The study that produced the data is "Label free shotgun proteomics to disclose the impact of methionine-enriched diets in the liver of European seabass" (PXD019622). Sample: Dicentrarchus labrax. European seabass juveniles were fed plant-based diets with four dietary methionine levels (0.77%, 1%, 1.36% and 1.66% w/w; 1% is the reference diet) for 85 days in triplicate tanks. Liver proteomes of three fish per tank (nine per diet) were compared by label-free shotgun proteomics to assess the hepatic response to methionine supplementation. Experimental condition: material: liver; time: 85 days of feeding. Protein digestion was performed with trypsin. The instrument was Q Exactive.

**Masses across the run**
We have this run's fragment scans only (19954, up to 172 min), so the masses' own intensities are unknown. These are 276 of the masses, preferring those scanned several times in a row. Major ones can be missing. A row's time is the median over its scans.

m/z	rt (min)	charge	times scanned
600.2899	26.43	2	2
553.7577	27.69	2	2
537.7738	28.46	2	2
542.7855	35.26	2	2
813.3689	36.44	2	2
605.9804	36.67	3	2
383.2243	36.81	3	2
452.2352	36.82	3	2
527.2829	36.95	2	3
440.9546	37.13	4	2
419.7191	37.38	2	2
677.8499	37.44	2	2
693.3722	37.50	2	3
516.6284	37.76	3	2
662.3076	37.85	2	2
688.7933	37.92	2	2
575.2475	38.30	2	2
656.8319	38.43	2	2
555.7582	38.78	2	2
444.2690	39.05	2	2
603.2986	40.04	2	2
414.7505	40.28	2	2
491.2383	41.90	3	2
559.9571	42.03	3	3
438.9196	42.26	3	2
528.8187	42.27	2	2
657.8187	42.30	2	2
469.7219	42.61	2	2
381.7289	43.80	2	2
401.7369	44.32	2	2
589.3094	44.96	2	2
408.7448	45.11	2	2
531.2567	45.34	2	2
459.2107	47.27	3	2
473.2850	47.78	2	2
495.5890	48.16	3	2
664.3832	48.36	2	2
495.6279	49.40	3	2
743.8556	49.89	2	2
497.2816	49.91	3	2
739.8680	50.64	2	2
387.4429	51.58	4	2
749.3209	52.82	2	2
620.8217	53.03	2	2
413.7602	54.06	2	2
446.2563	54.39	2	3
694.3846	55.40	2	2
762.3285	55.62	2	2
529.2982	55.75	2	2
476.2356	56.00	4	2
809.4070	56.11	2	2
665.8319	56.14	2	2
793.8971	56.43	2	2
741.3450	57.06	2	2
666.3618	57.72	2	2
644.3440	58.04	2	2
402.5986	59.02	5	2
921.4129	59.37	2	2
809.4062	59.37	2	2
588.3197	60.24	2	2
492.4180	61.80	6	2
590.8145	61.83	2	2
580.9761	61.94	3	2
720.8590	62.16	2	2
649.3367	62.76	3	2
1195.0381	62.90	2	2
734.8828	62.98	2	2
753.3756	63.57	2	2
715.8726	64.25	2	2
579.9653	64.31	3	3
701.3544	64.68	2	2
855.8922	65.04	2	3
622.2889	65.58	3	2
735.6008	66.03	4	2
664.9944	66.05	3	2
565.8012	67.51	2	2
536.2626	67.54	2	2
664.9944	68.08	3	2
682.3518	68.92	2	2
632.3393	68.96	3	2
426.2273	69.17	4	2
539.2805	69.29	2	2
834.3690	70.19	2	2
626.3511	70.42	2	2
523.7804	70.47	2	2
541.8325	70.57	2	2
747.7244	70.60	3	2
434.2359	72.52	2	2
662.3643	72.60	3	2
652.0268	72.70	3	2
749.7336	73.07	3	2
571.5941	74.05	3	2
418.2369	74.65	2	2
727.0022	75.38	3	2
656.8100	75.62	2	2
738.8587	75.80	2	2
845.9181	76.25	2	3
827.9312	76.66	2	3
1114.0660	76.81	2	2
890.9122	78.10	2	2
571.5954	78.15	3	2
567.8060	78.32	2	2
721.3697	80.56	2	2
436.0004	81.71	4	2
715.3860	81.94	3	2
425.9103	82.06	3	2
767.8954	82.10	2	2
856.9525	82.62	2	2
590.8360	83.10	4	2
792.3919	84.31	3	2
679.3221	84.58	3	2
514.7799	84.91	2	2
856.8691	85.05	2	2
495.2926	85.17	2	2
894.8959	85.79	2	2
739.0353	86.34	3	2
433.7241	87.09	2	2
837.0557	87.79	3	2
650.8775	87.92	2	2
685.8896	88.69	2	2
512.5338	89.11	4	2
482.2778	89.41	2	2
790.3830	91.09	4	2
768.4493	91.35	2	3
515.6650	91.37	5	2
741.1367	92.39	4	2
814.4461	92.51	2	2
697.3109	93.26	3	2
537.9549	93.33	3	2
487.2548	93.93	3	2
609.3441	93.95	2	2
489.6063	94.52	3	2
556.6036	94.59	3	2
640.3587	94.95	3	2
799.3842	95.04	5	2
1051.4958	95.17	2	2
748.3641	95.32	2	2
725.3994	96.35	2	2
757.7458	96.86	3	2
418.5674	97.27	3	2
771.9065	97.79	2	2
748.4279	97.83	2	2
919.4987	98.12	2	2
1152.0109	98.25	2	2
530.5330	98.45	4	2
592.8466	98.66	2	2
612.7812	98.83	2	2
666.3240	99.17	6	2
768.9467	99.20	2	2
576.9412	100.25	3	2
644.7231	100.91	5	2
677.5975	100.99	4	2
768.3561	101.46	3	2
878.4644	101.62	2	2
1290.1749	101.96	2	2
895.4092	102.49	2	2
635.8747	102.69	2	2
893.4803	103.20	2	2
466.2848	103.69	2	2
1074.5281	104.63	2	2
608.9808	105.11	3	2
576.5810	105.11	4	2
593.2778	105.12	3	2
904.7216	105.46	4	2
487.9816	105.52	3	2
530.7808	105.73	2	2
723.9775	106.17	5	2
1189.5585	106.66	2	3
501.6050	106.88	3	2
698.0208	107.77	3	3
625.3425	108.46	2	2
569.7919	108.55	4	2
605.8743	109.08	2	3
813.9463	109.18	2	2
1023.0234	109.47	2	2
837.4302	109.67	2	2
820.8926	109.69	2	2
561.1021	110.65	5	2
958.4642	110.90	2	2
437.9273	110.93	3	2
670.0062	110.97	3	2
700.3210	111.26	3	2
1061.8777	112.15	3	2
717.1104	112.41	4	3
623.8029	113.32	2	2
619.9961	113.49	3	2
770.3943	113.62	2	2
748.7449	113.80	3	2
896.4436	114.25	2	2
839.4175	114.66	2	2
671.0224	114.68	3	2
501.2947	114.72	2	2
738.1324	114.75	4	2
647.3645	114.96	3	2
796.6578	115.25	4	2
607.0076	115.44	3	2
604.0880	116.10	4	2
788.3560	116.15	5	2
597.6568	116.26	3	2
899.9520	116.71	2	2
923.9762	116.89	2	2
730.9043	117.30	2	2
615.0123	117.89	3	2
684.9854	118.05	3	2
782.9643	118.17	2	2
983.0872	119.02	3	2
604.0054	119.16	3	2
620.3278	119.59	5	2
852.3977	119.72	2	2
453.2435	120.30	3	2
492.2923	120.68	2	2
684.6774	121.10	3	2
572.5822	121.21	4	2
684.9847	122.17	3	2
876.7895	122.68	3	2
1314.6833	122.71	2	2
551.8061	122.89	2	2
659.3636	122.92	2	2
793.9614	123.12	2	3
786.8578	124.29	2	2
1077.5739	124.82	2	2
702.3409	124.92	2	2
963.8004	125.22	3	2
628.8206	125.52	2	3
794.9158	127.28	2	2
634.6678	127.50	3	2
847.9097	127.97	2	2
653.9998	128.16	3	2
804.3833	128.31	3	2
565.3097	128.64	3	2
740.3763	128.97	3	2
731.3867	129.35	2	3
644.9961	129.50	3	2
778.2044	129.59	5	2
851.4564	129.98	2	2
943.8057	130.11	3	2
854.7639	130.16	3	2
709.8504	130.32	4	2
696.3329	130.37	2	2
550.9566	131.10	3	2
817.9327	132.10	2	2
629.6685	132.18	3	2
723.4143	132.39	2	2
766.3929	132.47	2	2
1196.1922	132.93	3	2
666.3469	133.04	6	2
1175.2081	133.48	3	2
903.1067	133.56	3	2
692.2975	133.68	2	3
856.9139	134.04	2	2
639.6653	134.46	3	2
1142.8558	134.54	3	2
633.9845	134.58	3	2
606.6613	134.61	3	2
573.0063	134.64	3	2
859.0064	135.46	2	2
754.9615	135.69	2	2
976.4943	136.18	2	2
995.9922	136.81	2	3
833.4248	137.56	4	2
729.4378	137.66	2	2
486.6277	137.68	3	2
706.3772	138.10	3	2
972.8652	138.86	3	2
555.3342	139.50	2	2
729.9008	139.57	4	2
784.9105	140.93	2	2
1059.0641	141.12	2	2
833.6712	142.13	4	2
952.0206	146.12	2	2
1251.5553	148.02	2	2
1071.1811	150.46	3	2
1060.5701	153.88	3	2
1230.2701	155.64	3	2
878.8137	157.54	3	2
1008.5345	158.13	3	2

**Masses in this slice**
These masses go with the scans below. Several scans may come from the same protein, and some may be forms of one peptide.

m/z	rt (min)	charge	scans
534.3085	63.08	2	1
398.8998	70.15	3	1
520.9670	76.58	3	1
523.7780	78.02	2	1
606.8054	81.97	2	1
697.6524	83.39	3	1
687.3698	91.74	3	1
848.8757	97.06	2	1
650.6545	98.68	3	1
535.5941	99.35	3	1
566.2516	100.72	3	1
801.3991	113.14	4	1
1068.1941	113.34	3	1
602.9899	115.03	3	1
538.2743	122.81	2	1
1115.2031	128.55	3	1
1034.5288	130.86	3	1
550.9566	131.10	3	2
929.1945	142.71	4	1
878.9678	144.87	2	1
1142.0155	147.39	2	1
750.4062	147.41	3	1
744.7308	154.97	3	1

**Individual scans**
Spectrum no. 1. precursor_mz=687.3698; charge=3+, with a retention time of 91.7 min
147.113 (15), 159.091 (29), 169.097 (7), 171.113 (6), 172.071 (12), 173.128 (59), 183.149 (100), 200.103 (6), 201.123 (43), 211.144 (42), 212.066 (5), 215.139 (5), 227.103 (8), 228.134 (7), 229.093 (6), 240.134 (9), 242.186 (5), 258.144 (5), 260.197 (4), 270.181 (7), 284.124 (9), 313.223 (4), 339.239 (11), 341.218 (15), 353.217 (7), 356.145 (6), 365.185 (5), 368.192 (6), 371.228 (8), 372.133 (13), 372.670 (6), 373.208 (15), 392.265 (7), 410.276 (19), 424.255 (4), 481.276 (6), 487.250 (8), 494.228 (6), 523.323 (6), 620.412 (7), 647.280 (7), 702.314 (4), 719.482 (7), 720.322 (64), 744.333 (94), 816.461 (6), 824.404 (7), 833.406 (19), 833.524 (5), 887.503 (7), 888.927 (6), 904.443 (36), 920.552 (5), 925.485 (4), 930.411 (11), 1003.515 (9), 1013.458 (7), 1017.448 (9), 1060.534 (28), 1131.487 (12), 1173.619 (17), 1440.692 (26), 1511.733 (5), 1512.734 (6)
Peptide candidates:
1. PLPLKAPLVNSWPC(+57.02)NPEK | near certain
Source protein: phosphoenolpyruvate carboxykinase (GTP) (pck2, A0A8C4DW15)
Annotated peaks:
147.113  y1
159.091  Imm-W
169.097  AP internal
183.149  a2
211.144  b2
227.103  PE internal
242.186  LK internal
258.144  y2-H2O
313.223  LKA internal
339.239  PLK internal
372.133  PC(+57.02)N internal
372.670  y6++
373.208  y3
410.276  PLKA internal
424.255  PLVN internal
487.250  y4
620.412  b6
647.280  y5
744.333  y6
925.485  y16++
930.411  y7
1017.448  y8
1131.487  y9
1440.692  y12
1511.733  y13
1512.734  y13 isotope

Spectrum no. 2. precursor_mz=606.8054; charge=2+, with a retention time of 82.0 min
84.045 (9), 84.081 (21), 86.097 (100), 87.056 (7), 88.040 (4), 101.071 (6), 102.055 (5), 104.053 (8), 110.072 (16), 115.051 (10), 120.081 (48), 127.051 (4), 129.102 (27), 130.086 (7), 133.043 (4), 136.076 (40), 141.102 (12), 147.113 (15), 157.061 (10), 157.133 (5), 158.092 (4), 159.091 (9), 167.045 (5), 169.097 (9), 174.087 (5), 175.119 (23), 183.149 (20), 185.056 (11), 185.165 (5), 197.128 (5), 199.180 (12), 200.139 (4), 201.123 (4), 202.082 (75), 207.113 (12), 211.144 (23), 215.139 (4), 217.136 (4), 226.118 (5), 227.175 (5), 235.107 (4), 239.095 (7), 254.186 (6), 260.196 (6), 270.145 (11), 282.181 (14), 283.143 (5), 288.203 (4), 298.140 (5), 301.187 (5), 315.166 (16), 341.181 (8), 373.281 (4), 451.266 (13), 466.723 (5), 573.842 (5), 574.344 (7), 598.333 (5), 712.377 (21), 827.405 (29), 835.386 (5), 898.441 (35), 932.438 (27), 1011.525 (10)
Peptide candidates:
1. SNLADNFYIR | near certain
Source protein: Tight junction protein 3 (tjp3, A0A8C4H110)
Annotated peaks:
86.097  Imm-L/I
87.056  Imm-N
88.040  Imm-D
120.081  Imm-F
136.076  Imm-Y
158.092  y1-NH3
174.087  a2
175.119  y1
185.056  b2-NH3
202.082  b2
288.203  y2
298.140  b3-NH3
315.166  b3
451.266  y3
598.333  y4
712.377  y5
827.405  y6
898.441  y7
1011.525  y8

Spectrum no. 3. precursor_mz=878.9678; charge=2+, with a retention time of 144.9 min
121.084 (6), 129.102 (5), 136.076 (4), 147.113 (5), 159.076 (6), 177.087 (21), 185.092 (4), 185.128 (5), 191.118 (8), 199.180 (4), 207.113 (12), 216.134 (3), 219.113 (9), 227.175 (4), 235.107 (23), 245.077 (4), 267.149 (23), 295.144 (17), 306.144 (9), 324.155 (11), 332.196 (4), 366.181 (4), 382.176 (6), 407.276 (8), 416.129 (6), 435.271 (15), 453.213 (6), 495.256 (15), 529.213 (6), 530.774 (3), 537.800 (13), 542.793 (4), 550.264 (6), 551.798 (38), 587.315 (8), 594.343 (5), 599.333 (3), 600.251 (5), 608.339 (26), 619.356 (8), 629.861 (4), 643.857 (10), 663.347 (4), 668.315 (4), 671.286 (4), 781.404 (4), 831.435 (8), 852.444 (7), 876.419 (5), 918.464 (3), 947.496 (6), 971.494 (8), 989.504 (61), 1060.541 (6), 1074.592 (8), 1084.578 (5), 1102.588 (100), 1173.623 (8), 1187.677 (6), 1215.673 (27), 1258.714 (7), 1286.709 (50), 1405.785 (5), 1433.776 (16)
Peptide candidates:
1. LLAHPSPDTGLLAFFSA | near certain
Source protein: Isochorismatase domain containing 2 (A0A8C4DFE2)
Annotated peaks:
159.076  y2-H2O
177.087  y2
185.092  PS internal
185.128  LA internal
191.118  AF-CO internal
199.180  a2
207.113  FS-CO internal
219.113  AF internal
227.175  b2
235.107  FS internal
267.149  FF-CO internal
295.144  FF internal
306.144  y3-H2O
324.155  y3
332.196  LAF internal
366.181  AFF internal
382.176  FFS internal
407.276  a4
435.271  b4
453.213  y4-H2O
495.256  b10++
542.793  b11-H2O++
551.798  b11++
599.333  b12-H2O++
608.339  b12++
619.356  b6
643.857  b13++
831.435  b8
971.494  b10-H2O
989.504  b10
1074.592  a11
1084.578  b11-H2O
1102.588  b11
1187.677  a12
1215.673  b12
1258.714  a13
1286.709  b13
1405.785  a14
1433.776  b14

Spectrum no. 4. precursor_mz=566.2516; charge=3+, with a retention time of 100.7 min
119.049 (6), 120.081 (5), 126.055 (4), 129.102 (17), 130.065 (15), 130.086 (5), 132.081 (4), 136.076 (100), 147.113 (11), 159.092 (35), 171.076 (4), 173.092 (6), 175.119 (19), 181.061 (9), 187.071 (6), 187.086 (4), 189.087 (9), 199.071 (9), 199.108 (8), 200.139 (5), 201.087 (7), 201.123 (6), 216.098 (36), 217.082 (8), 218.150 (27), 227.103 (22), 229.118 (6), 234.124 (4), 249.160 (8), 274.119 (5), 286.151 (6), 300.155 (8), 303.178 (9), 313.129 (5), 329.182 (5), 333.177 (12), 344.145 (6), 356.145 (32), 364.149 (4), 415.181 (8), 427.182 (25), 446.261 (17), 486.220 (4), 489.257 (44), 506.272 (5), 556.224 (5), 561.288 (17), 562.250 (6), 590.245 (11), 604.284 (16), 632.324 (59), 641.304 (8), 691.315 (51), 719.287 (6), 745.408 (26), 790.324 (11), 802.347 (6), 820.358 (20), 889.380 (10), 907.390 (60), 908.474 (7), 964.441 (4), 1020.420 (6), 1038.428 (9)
Peptide candidates:
1. SQLGSWMSESDWQR | near certain
Source protein: phosphoenolpyruvate carboxykinase (GTP) (pck2, A0A8C4DW15)
Annotated peaks:
159.092  Imm-W
175.119  y1
199.071  b2-NH3
216.098  b2
286.151  y2-NH3
303.178  y2
329.182  b3
489.257  y3
604.284  y4
641.304  b6-H2O
691.315  y5
802.347  y6-H2O
820.358  y6
889.380  y7-H2O
907.390  y7
1020.420  y8-H2O
1038.428  y8

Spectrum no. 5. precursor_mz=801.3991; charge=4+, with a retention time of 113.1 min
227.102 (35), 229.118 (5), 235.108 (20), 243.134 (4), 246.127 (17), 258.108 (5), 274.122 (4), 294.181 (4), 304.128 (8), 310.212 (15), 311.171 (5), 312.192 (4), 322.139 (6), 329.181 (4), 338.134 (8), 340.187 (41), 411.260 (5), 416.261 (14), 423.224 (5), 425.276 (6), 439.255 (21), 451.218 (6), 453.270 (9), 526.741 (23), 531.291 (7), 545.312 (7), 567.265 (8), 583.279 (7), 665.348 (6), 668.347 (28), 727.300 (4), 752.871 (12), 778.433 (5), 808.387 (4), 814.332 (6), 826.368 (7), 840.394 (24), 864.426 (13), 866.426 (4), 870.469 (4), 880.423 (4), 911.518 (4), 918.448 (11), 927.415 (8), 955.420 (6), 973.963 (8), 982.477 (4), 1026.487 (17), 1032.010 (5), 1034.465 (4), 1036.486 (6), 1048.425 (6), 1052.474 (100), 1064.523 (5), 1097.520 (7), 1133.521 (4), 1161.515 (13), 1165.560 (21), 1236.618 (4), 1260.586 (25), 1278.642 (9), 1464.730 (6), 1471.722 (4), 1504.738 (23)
Peptide candidates:
1. YASIC(+57.02)QMHGIVPIVEPEILPDGDHDLQR | near certain
Source protein: Fructose-bisphosphate aldolase (LOC127355783, A0A8C4F7V1)
Annotated peaks:
227.102  EP internal
229.118  VE internal
235.108  b2
243.134  EI internal
246.127  IC(+57.02)-CO internal
274.122  IC(+57.02) internal
304.128  b3-H2O
310.212  IVP internal
322.139  b3
340.187  PEI internal
416.261  y3
439.255  PIVE internal
453.270  PEIL internal
526.741  y9++
531.291  y4
583.279  y10++
665.348  PIVEPE internal
668.347  y5
752.871  y13++
808.387  y14-H2O++
840.394  y7
955.420  y8
1034.465  y9-H2O
1048.425  b9
1052.474  y9
1133.521  a10
1161.515  b10
1165.560  y10
1260.586  b11
1278.642  y11
1504.738  y13

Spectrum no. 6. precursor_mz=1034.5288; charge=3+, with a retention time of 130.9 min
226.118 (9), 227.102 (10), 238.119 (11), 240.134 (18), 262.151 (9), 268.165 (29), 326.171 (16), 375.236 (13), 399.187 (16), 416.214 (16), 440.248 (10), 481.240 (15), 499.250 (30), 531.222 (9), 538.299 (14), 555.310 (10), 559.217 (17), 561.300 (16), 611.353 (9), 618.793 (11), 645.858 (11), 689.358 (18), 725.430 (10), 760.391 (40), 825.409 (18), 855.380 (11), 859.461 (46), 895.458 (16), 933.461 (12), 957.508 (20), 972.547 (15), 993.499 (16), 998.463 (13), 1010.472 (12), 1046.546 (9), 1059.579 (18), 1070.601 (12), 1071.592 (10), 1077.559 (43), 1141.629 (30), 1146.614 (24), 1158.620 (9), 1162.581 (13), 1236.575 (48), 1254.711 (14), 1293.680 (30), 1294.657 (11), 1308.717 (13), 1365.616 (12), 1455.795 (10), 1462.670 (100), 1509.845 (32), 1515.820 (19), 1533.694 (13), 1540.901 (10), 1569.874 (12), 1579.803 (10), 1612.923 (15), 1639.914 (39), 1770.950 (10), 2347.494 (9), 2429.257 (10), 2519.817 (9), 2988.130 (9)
Peptide candidates:
1. PAVLTSRPQTGLSFLAPEPEDLEDLYSR | very likely
Source protein: 26S proteasome regulatory subunit 6B (psmc4, A0A8C4DJ09)
Annotated peaks:
262.151  y2
268.165  b3
538.299  y4
611.353  b12++
618.793  y10++
645.858  b13-H2O++
725.430  b7
895.458  y7
1010.472  y8
1236.575  y10
1308.717  b13
1365.616  y11
1455.795  b14
1462.670  y12
1533.694  y13
1639.914  b16

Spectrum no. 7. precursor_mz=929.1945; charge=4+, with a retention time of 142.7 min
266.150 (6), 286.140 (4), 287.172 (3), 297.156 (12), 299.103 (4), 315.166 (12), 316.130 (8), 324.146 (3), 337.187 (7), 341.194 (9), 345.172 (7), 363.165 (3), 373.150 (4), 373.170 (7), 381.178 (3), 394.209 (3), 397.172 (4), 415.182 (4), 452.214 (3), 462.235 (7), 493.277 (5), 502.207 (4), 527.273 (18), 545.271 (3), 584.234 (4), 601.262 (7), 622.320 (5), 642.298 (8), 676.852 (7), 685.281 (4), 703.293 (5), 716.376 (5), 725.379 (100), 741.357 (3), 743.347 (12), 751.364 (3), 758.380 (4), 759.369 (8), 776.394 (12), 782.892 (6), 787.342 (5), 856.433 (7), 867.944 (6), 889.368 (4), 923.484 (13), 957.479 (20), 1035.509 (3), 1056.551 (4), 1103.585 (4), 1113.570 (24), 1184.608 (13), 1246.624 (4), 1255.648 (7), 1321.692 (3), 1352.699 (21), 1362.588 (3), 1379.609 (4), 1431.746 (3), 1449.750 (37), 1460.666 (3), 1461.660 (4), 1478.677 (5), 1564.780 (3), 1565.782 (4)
Peptide candidates:
1. NTVFTNVGETSDGGVWWEGLDPPAAGVTLTDWHGK | near certain
Source protein: phosphoenolpyruvate carboxykinase (GTP) (pck2, A0A8C4DW15)
Annotated peaks:
266.150  PPA internal
286.140  VGE internal
287.172  a3
297.156  b3-H2O
315.166  b3
316.130  WE internal
324.146  WH internal
337.187  PPAA internal
341.194  y3
363.165  FTN internal
373.150  WEG internal
381.178  DPPA internal
394.209  PPAAG internal
415.182  EGLD internal
462.235  b4
493.277  PPAAGV internal
502.207  WWE internal
527.273  y4
545.271  b5-H2O
642.298  y5
676.852  y13++
716.376  y14-H2O++
725.379  y14++
743.347  y6
758.380  b7-H2O
759.369  b7-NH3
776.394  b7
782.892  y15++
856.433  y7
867.944  y17++
957.479  y8
1056.551  y9
1113.570  y10
1184.608  y11
1255.648  y12
1352.699  y13
1362.588  b14-NH3
1379.609  b14
1431.746  y14-H2O
1449.750  y14
1460.666  b15-H2O
1461.660  b15-NH3
1478.677  b15
1564.780  y15
1565.782  y15 isotope

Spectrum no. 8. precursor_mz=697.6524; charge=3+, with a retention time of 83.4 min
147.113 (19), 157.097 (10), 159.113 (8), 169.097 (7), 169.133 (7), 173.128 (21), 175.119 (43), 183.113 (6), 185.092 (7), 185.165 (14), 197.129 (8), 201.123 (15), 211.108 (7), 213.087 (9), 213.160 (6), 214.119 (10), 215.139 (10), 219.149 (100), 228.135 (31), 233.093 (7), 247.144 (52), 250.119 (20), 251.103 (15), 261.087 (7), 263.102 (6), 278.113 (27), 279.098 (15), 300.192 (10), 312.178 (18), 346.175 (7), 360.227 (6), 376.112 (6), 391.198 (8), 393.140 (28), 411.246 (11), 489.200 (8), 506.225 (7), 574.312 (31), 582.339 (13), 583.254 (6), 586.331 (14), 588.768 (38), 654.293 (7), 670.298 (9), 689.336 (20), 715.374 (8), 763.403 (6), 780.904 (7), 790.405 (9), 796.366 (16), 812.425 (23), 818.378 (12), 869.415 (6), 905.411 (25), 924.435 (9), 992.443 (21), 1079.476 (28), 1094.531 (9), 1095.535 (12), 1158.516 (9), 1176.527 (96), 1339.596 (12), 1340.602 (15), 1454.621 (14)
Peptide candidates:
1. FVINYDYPSSSEDYVHR | near certain
Source protein: RNA helicase (LOC127354664, A0A8C4HBW8)
Annotated peaks:
157.097  PS-CO internal
175.119  y1
185.092  PS internal
185.165  VI-CO internal
213.160  VI internal
219.149  a2
228.135  IN internal
247.144  b2
250.119  NY-CO internal
251.103  YD-CO internal
278.113  NY internal
279.098  YD internal
312.178  y2
360.227  b3
391.198  INY internal
393.140  NYD internal
411.246  y3
506.225  INYD internal
574.312  y4
588.768  y10++
670.298  y11++
689.336  y5
818.378  y6
905.411  y7
992.443  y8
1079.476  y9
1158.516  y10-H2O
1176.527  y10
1339.596  y11
1340.602  y11 isotope
1454.621  y12

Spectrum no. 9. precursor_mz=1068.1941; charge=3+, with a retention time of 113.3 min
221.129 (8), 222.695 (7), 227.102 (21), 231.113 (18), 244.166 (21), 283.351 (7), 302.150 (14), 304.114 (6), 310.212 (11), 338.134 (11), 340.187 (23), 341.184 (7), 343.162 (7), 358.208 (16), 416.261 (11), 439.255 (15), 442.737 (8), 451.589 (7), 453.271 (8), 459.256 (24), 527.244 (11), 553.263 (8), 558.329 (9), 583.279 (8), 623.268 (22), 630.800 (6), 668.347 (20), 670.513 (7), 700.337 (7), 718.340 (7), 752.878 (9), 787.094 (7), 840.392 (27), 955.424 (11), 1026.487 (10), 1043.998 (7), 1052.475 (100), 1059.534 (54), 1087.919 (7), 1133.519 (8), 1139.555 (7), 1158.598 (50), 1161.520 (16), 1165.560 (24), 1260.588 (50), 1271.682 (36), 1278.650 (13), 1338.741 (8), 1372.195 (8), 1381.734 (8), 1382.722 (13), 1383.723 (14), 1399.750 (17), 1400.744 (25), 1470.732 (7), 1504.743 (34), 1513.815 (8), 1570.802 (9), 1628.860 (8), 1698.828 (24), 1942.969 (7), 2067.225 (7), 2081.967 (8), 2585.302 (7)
Same neutral mass as scan 5, in a different charge state and at about the same time. The peaks in common include scan 5's y7, y8, y9, y10, y10++, y11, y13 and y13++.
Peptide candidates:
1. YASIC(+57.02)QMHGIVPIVEPEILPDGDHDLQR | very likely
Source protein: Fructose-bisphosphate aldolase (LOC127355783, A0A8C4F7V1)
Annotated peaks:
310.212  IVP internal
340.187  PEI internal
416.261  y3
439.255  PIVE internal
453.271  PEIL internal
583.279  y10++
630.800  b11++
668.347  y5
752.878  y13++
840.392  y7
955.424  y8
1052.475  y9
1133.519  a10
1161.520  b10
1165.560  y10
1260.588  b11
1278.650  y11
1470.732  b13
1504.743  y13
1698.828  b15
1942.969  y17

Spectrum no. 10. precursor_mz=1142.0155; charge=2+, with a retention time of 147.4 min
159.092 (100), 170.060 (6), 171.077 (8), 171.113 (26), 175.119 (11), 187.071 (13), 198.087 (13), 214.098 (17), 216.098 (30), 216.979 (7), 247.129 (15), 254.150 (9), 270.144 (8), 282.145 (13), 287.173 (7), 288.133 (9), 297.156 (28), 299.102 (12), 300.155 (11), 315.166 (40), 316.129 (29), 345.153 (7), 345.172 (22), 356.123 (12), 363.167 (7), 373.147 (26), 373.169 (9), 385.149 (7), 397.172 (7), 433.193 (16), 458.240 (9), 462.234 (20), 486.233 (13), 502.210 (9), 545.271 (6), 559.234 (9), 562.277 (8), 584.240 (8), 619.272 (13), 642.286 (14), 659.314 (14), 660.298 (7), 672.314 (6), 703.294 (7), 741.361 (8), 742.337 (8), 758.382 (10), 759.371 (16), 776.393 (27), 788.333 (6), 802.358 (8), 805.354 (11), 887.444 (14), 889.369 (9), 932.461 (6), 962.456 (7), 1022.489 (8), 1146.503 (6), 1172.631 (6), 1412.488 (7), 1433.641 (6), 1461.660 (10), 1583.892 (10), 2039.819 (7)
Relative to scan 7, this peptide measures about 1430.73 Da lighter. Recurring here: that scan's b3, b4 and b7.
Peptide candidates:
1. NTVFTNVGETSDGGVWWEGLD | very likely
Source protein: phosphoenolpyruvate carboxykinase (GTP) (pck2, A0A8C4DW15)
Annotated peaks:
159.092  Imm-W
171.113  GL internal
187.071  GE internal
198.087  b2-H2O
216.098  b2
247.129  y2
282.145  EGL-H2O internal
287.173  a3
288.133  WE-CO internal
297.156  b3-H2O
300.155  EGL internal
315.166  b3
316.129  WE internal
363.167  FTN internal
433.193  y4
462.234  b4
486.233  WEGL internal
502.210  WWE internal
545.271  b5-H2O
559.234  WWEG internal
619.272  y5
659.314  b6-H2O
660.298  b6-NH3
758.382  b7-H2O
759.371  b7-NH3
776.393  b7
805.354  y6
962.456  b9
1461.660  b15-NH3

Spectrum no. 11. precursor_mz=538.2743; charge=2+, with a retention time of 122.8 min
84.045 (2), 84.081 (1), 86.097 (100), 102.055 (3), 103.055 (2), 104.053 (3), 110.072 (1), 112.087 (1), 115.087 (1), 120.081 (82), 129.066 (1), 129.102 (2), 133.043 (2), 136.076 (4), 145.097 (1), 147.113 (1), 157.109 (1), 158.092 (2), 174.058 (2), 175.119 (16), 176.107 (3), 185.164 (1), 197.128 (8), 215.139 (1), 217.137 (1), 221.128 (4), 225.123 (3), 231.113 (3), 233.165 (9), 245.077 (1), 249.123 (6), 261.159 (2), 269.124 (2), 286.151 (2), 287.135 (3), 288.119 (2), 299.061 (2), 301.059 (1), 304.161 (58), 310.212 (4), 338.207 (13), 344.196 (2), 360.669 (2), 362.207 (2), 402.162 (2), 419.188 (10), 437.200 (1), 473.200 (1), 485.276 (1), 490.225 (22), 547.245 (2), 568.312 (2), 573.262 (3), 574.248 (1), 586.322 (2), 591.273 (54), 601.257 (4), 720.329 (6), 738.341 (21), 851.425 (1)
Peptide candidates:
1. (-17.03)-QLLFTADER | near certain
Source protein: Fructose-bisphosphate aldolase (LOC127355783, A0A8C4F7V1)
Annotated peaks:
84.045  a1
86.097  Imm-L/I
102.055  Imm-E
112.087  Imm-R-NH3
120.081  Imm-F
157.109  y1-H2O
158.092  y1-NH3
175.119  y1
197.128  a2
221.128  FT-CO internal
225.123  b2
231.113  FT-H2O internal
233.165  LF-CO internal
245.077  DE internal
249.123  FT internal
261.159  LF internal
286.151  y2-H2O
287.135  y2-NH3
288.119  TAD internal
304.161  y2
310.212  a3
338.207  b3
344.196  LFT-H2O internal
360.669  y6-H2O++
362.207  LFT internal
402.162  y3-NH3
419.188  y3
473.200  y4-NH3
485.276  b4
490.225  y4
568.312  b5-H2O
573.262  y5-H2O
574.248  y5-NH3
586.322  b5
591.273  y5
720.329  y6-H2O
738.341  y6
851.425  y7

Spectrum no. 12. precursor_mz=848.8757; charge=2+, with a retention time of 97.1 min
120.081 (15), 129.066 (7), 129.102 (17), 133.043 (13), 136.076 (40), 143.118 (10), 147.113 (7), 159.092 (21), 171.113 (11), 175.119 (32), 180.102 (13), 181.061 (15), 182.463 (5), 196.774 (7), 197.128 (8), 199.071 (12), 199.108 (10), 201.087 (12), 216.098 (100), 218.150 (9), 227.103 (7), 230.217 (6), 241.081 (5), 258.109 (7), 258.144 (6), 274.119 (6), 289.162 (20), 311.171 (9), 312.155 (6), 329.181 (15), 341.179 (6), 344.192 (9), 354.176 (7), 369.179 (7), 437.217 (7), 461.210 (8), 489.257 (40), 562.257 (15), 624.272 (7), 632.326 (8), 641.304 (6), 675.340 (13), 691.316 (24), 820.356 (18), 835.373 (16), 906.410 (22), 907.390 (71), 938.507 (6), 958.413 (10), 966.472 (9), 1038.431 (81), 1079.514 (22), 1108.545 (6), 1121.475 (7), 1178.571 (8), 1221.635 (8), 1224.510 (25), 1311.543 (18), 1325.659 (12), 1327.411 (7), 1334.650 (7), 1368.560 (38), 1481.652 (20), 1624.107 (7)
The same neutral mass as scan 4, at another charge, but 4 min earlier. The peaks in common include scan 4's b2, b3, y1, y3, y5, y6, y7 and y8.
Peptide candidates:
1. SQLGSWMSESDWQR | near certain
Source protein: phosphoenolpyruvate carboxykinase (GTP) (pck2, A0A8C4DW15)
Annotated peaks:
143.118  LG-CO internal
159.092  Imm-W
171.113  LG internal
175.119  y1
199.071  b2-NH3
216.098  b2
258.144  LGS internal
274.119  SW internal
311.171  b3-H2O
312.155  b3-NH3
329.181  b3
369.179  b4-NH3
489.257  y3
641.304  b6-H2O
691.316  y5
820.356  y6
907.390  y7
1038.431  y8
1224.510  y9
1311.543  y10
1368.560  y11
1481.652  y12

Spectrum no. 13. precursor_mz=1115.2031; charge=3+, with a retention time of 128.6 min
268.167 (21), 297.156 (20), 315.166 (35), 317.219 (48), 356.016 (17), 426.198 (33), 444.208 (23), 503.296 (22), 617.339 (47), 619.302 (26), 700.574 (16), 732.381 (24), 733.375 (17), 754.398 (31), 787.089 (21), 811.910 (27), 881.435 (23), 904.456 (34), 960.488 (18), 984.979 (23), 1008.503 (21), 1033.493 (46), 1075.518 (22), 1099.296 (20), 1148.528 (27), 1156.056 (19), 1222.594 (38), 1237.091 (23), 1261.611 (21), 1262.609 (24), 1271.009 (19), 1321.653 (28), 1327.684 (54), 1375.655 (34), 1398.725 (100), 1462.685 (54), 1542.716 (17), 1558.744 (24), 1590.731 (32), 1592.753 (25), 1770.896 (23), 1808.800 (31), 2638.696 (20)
Peptide candidates:
1. NLSELLSDREGIAHSMQSNLDEATDNWGIK | near certain
Source protein: Stomatin (EPB72)-like 3b (stoml3b, A0A8C4H4Y3)
Annotated peaks:
297.156  b3-H2O
315.166  b3
317.219  y3
426.198  b4-H2O
444.208  b4
503.296  y4
617.339  y5
732.381  y6
811.910  b15++
904.456  y8
984.979  b18++
1033.493  y9
1148.528  y10
1156.056  b21++
1261.611  y11
1262.609  y11 isotope
1327.684  b12
1375.655  y12
1398.725  b13
1462.685  y13
1542.716  b28++
1558.744  y28++
1590.731  y14
1808.800  y16

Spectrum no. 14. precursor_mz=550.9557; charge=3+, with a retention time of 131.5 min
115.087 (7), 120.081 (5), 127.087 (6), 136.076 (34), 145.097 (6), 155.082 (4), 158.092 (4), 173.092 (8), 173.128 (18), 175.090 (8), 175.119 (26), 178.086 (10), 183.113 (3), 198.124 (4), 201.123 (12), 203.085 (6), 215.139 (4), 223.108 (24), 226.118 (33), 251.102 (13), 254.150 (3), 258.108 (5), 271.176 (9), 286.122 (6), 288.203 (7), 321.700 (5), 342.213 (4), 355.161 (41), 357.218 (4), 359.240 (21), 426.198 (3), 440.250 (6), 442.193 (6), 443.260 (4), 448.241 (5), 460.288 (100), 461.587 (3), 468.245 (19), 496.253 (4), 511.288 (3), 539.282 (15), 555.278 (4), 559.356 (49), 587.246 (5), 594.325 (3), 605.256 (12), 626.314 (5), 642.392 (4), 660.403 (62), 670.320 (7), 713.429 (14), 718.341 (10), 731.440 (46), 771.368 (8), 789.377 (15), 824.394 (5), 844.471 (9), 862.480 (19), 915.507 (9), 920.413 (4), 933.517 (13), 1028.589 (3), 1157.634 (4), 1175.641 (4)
Peptide candidates:
1. YSPQEIAMATVTALR | near certain
Source protein: Fructose-bisphosphate aldolase (LOC127355783, A0A8C4F7V1)
Annotated peaks:
136.076  Imm-Y
145.097  AT-CO internal
155.082  AT-H2O internal
158.092  y1-NH3
173.092  AT internal
173.128  TV-CO internal
175.090  AM-CO internal
175.119  y1
183.113  TV-H2O internal
198.124  PQ-CO internal
201.123  TV internal
203.085  AM internal
223.108  a2
226.118  PQ internal
251.102  b2
258.108  QE internal
271.176  y2-NH3
288.203  y2
321.700  y6-H2O++
342.213  y3-NH3
355.161  PQE internal
357.218  y7-H2O++
359.240  y3
442.193  SPQE internal
443.260  y4-NH3
460.288  y4
468.245  PQEI internal
539.282  PQEIA internal
559.356  y5
587.246  b5-H2O
605.256  b5
642.392  y6-H2O
660.403  y6
670.320  PQEIAM internal
713.429  y7-H2O
718.341  b6
731.440  y7
771.368  b7-H2O
789.377  b7
844.471  y8-H2O
862.480  y8
915.507  y9-H2O
920.413  b8
933.517  y9
1028.589  y10-H2O
1157.634  y11-H2O
1175.641  y11

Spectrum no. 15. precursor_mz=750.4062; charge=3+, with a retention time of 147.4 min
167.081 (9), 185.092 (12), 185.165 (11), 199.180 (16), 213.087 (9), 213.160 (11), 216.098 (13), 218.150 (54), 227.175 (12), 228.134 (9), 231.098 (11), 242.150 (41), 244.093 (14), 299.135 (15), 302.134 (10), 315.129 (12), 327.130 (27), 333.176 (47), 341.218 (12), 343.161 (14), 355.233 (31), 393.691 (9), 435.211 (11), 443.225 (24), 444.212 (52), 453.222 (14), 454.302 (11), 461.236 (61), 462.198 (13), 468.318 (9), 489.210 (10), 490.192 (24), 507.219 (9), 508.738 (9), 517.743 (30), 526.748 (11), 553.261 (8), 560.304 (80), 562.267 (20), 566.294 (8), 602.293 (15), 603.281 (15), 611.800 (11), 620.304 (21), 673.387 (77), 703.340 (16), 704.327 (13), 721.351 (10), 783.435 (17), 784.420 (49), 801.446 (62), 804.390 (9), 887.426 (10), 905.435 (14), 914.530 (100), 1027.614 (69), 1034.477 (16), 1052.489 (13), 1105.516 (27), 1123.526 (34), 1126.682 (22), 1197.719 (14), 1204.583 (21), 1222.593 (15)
Peptide candidates:
1. QSGAYLTTTEAVLLQLVQDAK | near certain
Source protein: Isochorismatase domain containing 2 (A0A8C4DFE2)
Annotated peaks:
185.165  VL-CO internal
199.180  LL-CO internal
213.087  TE-H2O internal
213.160  VL internal
216.098  b2
218.150  y2
227.175  LL internal
228.134  VQ internal
231.098  TE internal
242.150  LQ internal
244.093  QD internal
302.134  TEA internal
315.129  QDA internal
327.130  b4-NH3
333.176  y3
341.218  QLV internal
343.161  VQD internal
355.233  LLQ internal
443.225  y4-H2O
444.212  y4-NH3
454.302  VLLQ internal
461.236  y4
468.318  LLQL internal
489.210  b5-H2O
490.192  b5-NH3
507.219  b5
560.304  y5
602.293  b6-H2O
603.281  b6-NH3
620.304  b6
673.387  y6
703.340  b7-H2O
704.327  b7-NH3
721.351  b7
783.435  y7-H2O
784.420  y7-NH3
801.446  y7
804.390  b8-H2O
905.435  b9-H2O
914.530  y8
1027.614  y9
1034.477  b10-H2O
1052.489  b10
1105.516  b11-H2O
1123.526  b11
1126.682  y10
1197.719  y11
1204.583  b12-H2O
1222.593  b12

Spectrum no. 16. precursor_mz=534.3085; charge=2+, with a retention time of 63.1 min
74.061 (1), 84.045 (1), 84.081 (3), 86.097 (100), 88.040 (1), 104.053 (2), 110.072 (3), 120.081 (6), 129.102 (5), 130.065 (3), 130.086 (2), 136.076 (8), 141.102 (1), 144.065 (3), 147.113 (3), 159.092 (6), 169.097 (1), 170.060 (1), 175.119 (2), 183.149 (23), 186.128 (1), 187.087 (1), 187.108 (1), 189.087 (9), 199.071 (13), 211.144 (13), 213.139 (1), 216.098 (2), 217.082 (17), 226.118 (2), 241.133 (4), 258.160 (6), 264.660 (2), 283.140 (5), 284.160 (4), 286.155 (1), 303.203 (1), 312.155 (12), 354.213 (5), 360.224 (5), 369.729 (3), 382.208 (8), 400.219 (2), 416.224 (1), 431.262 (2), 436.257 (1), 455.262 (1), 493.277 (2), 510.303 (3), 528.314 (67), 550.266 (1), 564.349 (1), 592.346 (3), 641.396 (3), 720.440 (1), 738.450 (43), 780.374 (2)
Peptide candidates:
1. DTIPIPAGGVK | near certain
Source protein: phosphoenolpyruvate carboxykinase (GTP) (pck2, A0A8C4DW15)
Annotated peaks:
74.061  Imm-T
84.081  Imm-K-NH3
86.097  Imm-L/I
88.040  a1
129.102  y1-H2O
130.086  y1-NH3
141.102  PA-CO internal
147.113  y1
169.097  PA internal
183.149  IP-CO internal
189.087  a2
199.071  b2-H2O
211.144  IP internal
217.082  b2
226.118  PAG internal
264.660  y6++
283.140  PAGG internal
303.203  y3
312.155  b3-H2O
360.224  y4
369.729  y8++
382.208  PAGGV internal
431.262  y5
436.257  PIPAG internal
493.277  PIPAGG internal
528.314  y6
641.396  y7
738.450  y8

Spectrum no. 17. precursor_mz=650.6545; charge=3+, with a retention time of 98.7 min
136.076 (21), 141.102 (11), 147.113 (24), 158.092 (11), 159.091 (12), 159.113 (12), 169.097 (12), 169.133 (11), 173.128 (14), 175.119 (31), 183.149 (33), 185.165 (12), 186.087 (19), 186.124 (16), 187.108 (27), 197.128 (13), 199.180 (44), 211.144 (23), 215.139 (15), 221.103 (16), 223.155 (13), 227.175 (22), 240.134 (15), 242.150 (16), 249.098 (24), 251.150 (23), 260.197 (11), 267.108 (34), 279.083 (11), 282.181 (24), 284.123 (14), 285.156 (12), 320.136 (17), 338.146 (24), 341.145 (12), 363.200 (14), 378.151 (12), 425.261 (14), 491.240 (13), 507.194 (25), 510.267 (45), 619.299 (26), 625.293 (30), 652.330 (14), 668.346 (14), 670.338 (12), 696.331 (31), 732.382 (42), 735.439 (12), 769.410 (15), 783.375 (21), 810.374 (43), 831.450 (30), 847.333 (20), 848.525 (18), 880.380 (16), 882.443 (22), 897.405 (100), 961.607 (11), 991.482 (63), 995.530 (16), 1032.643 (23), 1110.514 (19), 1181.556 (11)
Peptide candidates:
1. VSDPIASVANVSNADFSTR | near certain
Source protein: Stomatin (EPB72)-like 3b (stoml3b, A0A8C4H4Y3)
Annotated peaks:
158.092  y1-NH3
159.113  a2
169.097  b2-H2O
175.119  y1
187.108  b2
282.181  PIA internal
284.123  b3-H2O
285.156  VAN internal
363.200  y3
510.267  y4
625.293  y5
652.330  b7-H2O
670.338  b7
696.331  y6
769.410  b8
810.374  y7
880.380  y8-NH3
897.405  y8
1110.514  y10
1181.556  y11
Probably mixed in: LQQELDDLLVDQDHLR/3 at m/z 650.67, with b2 242.150, y3 425.261, y5 668.346, y6 783.375, y7 882.443, y8 995.530

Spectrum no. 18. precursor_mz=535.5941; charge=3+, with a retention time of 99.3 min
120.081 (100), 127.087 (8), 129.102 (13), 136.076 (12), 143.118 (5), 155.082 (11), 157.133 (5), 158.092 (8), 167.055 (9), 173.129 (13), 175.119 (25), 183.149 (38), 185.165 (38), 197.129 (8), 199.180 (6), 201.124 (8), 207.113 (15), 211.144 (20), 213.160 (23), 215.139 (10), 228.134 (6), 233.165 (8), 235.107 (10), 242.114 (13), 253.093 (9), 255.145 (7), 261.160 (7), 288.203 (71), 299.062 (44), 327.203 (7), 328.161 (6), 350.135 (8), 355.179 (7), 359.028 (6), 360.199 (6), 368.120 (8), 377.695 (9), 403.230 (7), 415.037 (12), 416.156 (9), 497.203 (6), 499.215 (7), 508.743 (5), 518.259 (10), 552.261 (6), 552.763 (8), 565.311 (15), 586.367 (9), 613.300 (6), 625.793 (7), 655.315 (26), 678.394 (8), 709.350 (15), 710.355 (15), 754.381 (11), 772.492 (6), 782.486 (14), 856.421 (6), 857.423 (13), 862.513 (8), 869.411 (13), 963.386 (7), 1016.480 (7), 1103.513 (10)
Peptide candidates:
1. SGPLFSFDVHDDIR | near certain
Source protein: Family with sequence similarity 50 member A (A0A8P4G7A7)
Annotated peaks:
120.081  Imm-F
158.092  y1-NH3
175.119  y1
242.114  b3
288.203  y2
328.161  y5++
350.135  SFD internal
368.120  HDD internal
377.695  y6++
403.230  y3
497.203  FSFD internal
508.743  y8++
518.259  y4
552.261  y9++
552.763  y9++ isotope
625.793  y10++
655.315  y5
754.381  y6
869.411  y7
1016.480  y8
1103.513  y9

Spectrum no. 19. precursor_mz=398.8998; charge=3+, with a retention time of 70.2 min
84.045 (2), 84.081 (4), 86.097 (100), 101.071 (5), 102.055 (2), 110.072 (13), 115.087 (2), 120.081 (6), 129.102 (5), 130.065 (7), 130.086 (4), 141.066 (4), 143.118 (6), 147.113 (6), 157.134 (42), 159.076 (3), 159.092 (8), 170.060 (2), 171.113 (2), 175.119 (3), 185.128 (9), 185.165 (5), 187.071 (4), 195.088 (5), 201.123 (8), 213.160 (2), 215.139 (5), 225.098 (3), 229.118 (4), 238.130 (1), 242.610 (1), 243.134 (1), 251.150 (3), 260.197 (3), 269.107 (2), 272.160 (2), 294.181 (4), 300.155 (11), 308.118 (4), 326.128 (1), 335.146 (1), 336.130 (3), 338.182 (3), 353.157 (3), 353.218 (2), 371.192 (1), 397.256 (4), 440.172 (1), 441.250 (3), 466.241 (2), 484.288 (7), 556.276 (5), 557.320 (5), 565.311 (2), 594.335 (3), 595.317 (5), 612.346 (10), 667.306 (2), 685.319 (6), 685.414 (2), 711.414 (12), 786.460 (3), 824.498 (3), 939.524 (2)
Peptide candidates:
1. ALADLVQSHLK | near certain
Source protein: Ferrochelatase (fech, A0A8P4KBL2)
Annotated peaks:
84.045  Imm-Q-NH3
84.081  Imm-K-NH3
86.097  Imm-L/I
101.071  Imm-Q
110.072  Imm-H
129.102  y1-H2O
130.086  y1-NH3
147.113  y1
157.134  a2
159.076  AD-CO internal
185.128  b2
185.165  LV-CO internal
187.071  AD internal
201.123  DL-CO internal
213.160  LV internal
225.098  SH internal
229.118  DL internal
251.150  HL internal
260.197  y2
300.155  LAD internal
335.146  QSH-H2O internal
338.182  SHL internal
353.157  QSH internal
371.192  b4
397.256  y3
466.241  QSHL internal
484.288  y4
594.335  y5-H2O
595.317  y5-NH3
612.346  y5
824.498  y7
939.524  y8

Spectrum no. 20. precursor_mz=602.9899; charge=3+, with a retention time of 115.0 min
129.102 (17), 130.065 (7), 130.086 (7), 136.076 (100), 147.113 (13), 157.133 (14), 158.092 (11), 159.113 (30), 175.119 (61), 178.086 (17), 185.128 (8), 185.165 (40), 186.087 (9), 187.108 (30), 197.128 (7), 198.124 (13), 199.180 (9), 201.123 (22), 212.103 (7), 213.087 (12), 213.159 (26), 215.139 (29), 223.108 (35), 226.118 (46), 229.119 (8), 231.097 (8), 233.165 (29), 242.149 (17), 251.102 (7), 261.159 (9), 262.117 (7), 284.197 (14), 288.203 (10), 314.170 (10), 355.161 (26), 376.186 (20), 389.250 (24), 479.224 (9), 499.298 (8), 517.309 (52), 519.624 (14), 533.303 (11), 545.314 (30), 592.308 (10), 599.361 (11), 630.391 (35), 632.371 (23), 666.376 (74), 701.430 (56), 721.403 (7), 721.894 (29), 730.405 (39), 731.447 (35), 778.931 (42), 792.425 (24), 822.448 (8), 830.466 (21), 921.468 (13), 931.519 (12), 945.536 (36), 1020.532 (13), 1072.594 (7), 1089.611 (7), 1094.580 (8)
Against scan 14, this peptide measures about 156.10 Da heavier. Shared peaks include scan 14's b2 and y1. Shifted by that mass: that scan's y9 to 1089.611 (y10 here).
Peptide candidates:
1. YSPQEIAMATVTALRR | very likely
Source protein: Fructose-bisphosphate aldolase (LOC127355783, A0A8C4F7V1)
Annotated peaks:
136.076  Imm-Y
158.092  y1-NH3
175.119  y1
223.108  a2
251.102  b2
314.170  EIA internal
355.161  PQE internal
519.624  y14+++
545.314  y10++
599.361  y5-NH3
666.376  y12++
721.403  y13-H2O++
721.894  y13-NH3++
730.405  y13++
778.931  y14++
822.448  y15++
1072.594  y10-NH3
1089.611  y10

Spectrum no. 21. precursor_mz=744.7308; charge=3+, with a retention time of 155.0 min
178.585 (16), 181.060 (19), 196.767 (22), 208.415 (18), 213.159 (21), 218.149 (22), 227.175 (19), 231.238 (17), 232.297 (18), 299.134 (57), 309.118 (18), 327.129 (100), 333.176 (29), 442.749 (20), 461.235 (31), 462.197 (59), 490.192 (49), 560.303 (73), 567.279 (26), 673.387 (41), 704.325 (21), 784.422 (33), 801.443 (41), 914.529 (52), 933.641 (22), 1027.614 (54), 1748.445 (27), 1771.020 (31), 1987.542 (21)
Relative to scan 15, this peptide measures about 17.03 Da lighter. Shared peaks include scan 15's y2, y3, y4, y5, y6, y7, y8 and y9. Moved by the same mass: scan 15's b5 to 490.192, b7 to 704.325.
Peptide candidates:
1. (-17.03)-QSGAYLTTTEAVLLQLVQDAK | near certain
Source protein: Isochorismatase domain containing 2 (A0A8C4DFE2)
Annotated peaks:
181.060  b2-H2O
213.159  VL internal
218.149  y2
227.175  LL internal
299.134  a4
309.118  b4-H2O
327.129  b4
333.176  y3
461.235  y4
462.197  a5
490.192  b5
560.303  y5
673.387  y6
704.325  b7
784.422  y7-NH3
801.443  y7
914.529  y8
1027.614  y9

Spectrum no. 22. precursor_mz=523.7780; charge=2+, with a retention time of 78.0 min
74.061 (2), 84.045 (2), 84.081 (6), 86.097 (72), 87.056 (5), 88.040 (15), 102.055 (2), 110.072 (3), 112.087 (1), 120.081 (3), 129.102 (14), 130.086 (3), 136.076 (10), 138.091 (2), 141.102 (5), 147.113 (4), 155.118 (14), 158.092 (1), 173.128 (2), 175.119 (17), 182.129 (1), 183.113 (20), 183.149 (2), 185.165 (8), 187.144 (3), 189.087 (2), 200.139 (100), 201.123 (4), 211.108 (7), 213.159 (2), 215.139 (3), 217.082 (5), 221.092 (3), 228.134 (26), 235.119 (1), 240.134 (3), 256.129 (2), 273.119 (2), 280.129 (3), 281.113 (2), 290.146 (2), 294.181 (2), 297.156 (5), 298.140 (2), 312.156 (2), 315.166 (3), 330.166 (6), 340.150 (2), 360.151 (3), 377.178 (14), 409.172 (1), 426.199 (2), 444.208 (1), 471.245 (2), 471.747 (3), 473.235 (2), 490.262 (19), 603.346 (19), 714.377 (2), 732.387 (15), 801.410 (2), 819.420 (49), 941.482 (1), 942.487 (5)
Peptide candidates:
1. NLSELLSDR | near certain
Source protein: Stomatin (EPB72)-like 3b (stoml3b, A0A8C4H4Y3)
Annotated peaks:
84.045  Imm-E-H2O
86.097  Imm-L/I
87.056  a1
88.040  Imm-D
102.055  Imm-E
112.087  Imm-R-NH3
158.092  y1-NH3
173.128  LS-CO internal
175.119  y1
183.113  LS-H2O internal
189.087  SE-CO internal
200.139  a2
201.123  LS internal
211.108  b2-NH3
217.082  SE internal
228.134  b2
273.119  y2-NH3
290.146  y2
297.156  b3-H2O
298.140  b3-NH3
312.156  LSE-H2O internal
315.166  b3
330.166  LSE internal
360.151  y3-NH3
377.178  y3
426.199  b4-H2O
444.208  b4
473.235  y4-NH3
490.262  y4
603.346  y5
714.377  y6-H2O
732.387  y6
801.410  y7-H2O
819.420  y7

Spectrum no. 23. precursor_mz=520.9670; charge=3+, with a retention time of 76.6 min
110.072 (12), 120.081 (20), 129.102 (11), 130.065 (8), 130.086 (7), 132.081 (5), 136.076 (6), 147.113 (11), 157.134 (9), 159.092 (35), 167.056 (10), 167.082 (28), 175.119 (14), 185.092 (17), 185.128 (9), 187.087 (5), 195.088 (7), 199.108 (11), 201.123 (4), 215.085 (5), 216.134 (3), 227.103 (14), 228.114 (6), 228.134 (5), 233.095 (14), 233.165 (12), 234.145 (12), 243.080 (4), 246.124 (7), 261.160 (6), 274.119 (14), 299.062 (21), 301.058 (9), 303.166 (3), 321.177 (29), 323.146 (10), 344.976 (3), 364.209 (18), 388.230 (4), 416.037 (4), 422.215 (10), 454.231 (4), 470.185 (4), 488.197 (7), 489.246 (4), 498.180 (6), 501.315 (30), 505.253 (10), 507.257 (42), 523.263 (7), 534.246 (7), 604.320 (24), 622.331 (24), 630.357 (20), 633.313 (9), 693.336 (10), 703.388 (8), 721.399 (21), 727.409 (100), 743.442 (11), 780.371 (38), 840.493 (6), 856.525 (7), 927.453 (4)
Peptide candidates:
1. GHQVTVVIPEINVR | near certain
Source protein: glucuronosyltransferase (LOC127363941, A0A8P4GFE8)
Annotated peaks:
110.072  Imm-H
175.119  y1
195.088  b2
323.146  b3
364.209  y6++
388.230  y3
422.215  b4
454.231  PEIN internal
501.315  y4
505.253  b5-H2O
523.263  b5
604.320  b6-H2O
622.331  b6
630.357  y5
703.388  b7-H2O
721.399  b7
727.409  y6
840.493  y7

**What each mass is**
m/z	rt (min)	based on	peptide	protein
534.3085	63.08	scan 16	DTIPIPAGGVK	pck2
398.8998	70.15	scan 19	ALADLVQSHLK	fech
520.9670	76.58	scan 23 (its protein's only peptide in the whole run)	GHQVTVVIPEINVR	glucuronosyltransferase (A0A8P4GFE8) (rests on one peptide)
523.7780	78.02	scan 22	NLSELLSDR	stoml3b
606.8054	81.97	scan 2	SNLADNFYIR	tjp3
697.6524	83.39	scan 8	FVINYDYPSSSEDYVHR	RNA helicase (A0A8C4HBW8)
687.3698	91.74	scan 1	PLPLKAPLVNSWPC(+57.02)NPEK	pck2
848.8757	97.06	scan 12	SQLGSWMSESDWQR	pck2
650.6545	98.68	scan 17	VSDPIASVANVSNADFSTR	stoml3b
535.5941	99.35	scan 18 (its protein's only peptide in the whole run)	SGPLFSFDVHDDIR	Family with sequence similarity 50 member A (A0A8P4G7A7) (rests on one peptide)
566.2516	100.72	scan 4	SQLGSWMSESDWQR	pck2
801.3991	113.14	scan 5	YASIC(+57.02)QMHGIVPIVEPEILPDGDHDLQR	Fructose-bisphosphate aldolase (A0A8C4F7V1)
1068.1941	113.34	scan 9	YASIC(+57.02)QMHGIVPIVEPEILPDGDHDLQR	Fructose-bisphosphate aldolase (A0A8C4F7V1)
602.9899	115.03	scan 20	YSPQEIAMATVTALRR	Fructose-bisphosphate aldolase (A0A8C4F7V1)
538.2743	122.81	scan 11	(-17.03)-QLLFTADER	Fructose-bisphosphate aldolase (A0A8C4F7V1)
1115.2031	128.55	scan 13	NLSELLSDREGIAHSMQSNLDEATDNWGIK	stoml3b
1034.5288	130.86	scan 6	PAVLTSRPQTGLSFLAPEPEDLEDLYSR	psmc4
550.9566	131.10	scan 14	YSPQEIAMATVTALR	Fructose-bisphosphate aldolase (A0A8C4F7V1)
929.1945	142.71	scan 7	NTVFTNVGETSDGGVWWEGLDPPAAGVTLTDWHGK	pck2
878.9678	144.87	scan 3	LLAHPSPDTGLLAFFSA	Isochorismatase domain containing 2 (A0A8C4DFE2)
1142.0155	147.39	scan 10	NTVFTNVGETSDGGVWWEGLD	pck2
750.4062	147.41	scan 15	QSGAYLTTTEAVLLQLVQDAK	Isochorismatase domain containing 2 (A0A8C4DFE2)
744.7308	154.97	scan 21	(-17.03)-QSGAYLTTTEAVLLQLVQDAK	Isochorismatase domain containing 2 (A0A8C4DFE2)

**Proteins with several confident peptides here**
- Scans 1, 4, 7, 10, 12 and 16: 5 peptides of phosphoenolpyruvate carboxykinase (GTP) (pck2, A0A8C4DW15). These scans cover residues 129-153, 229-246 and 384-418 of its 655 residues.
- Scans 3, 15 and 21: 2 peptides of Isochorismatase domain containing 2 (A0A8C4DFE2). These scans cover residues 170-190 and 200-216 of its 217 residues.
- Scans 5, 9, 11, 14 and 20: 4 peptides of Fructose-bisphosphate aldolase (LOC127355783, A0A8C4F7V1). These scans cover residues 61-69, 174-201 and 244-259 of its 364 residues.
- Scans 13, 17 and 22: 3 peptides of Stomatin (EPB72)-like 3b (stoml3b, A0A8C4H4Y3). These scans cover residues 127-145 and 160-189 of its 283 residues.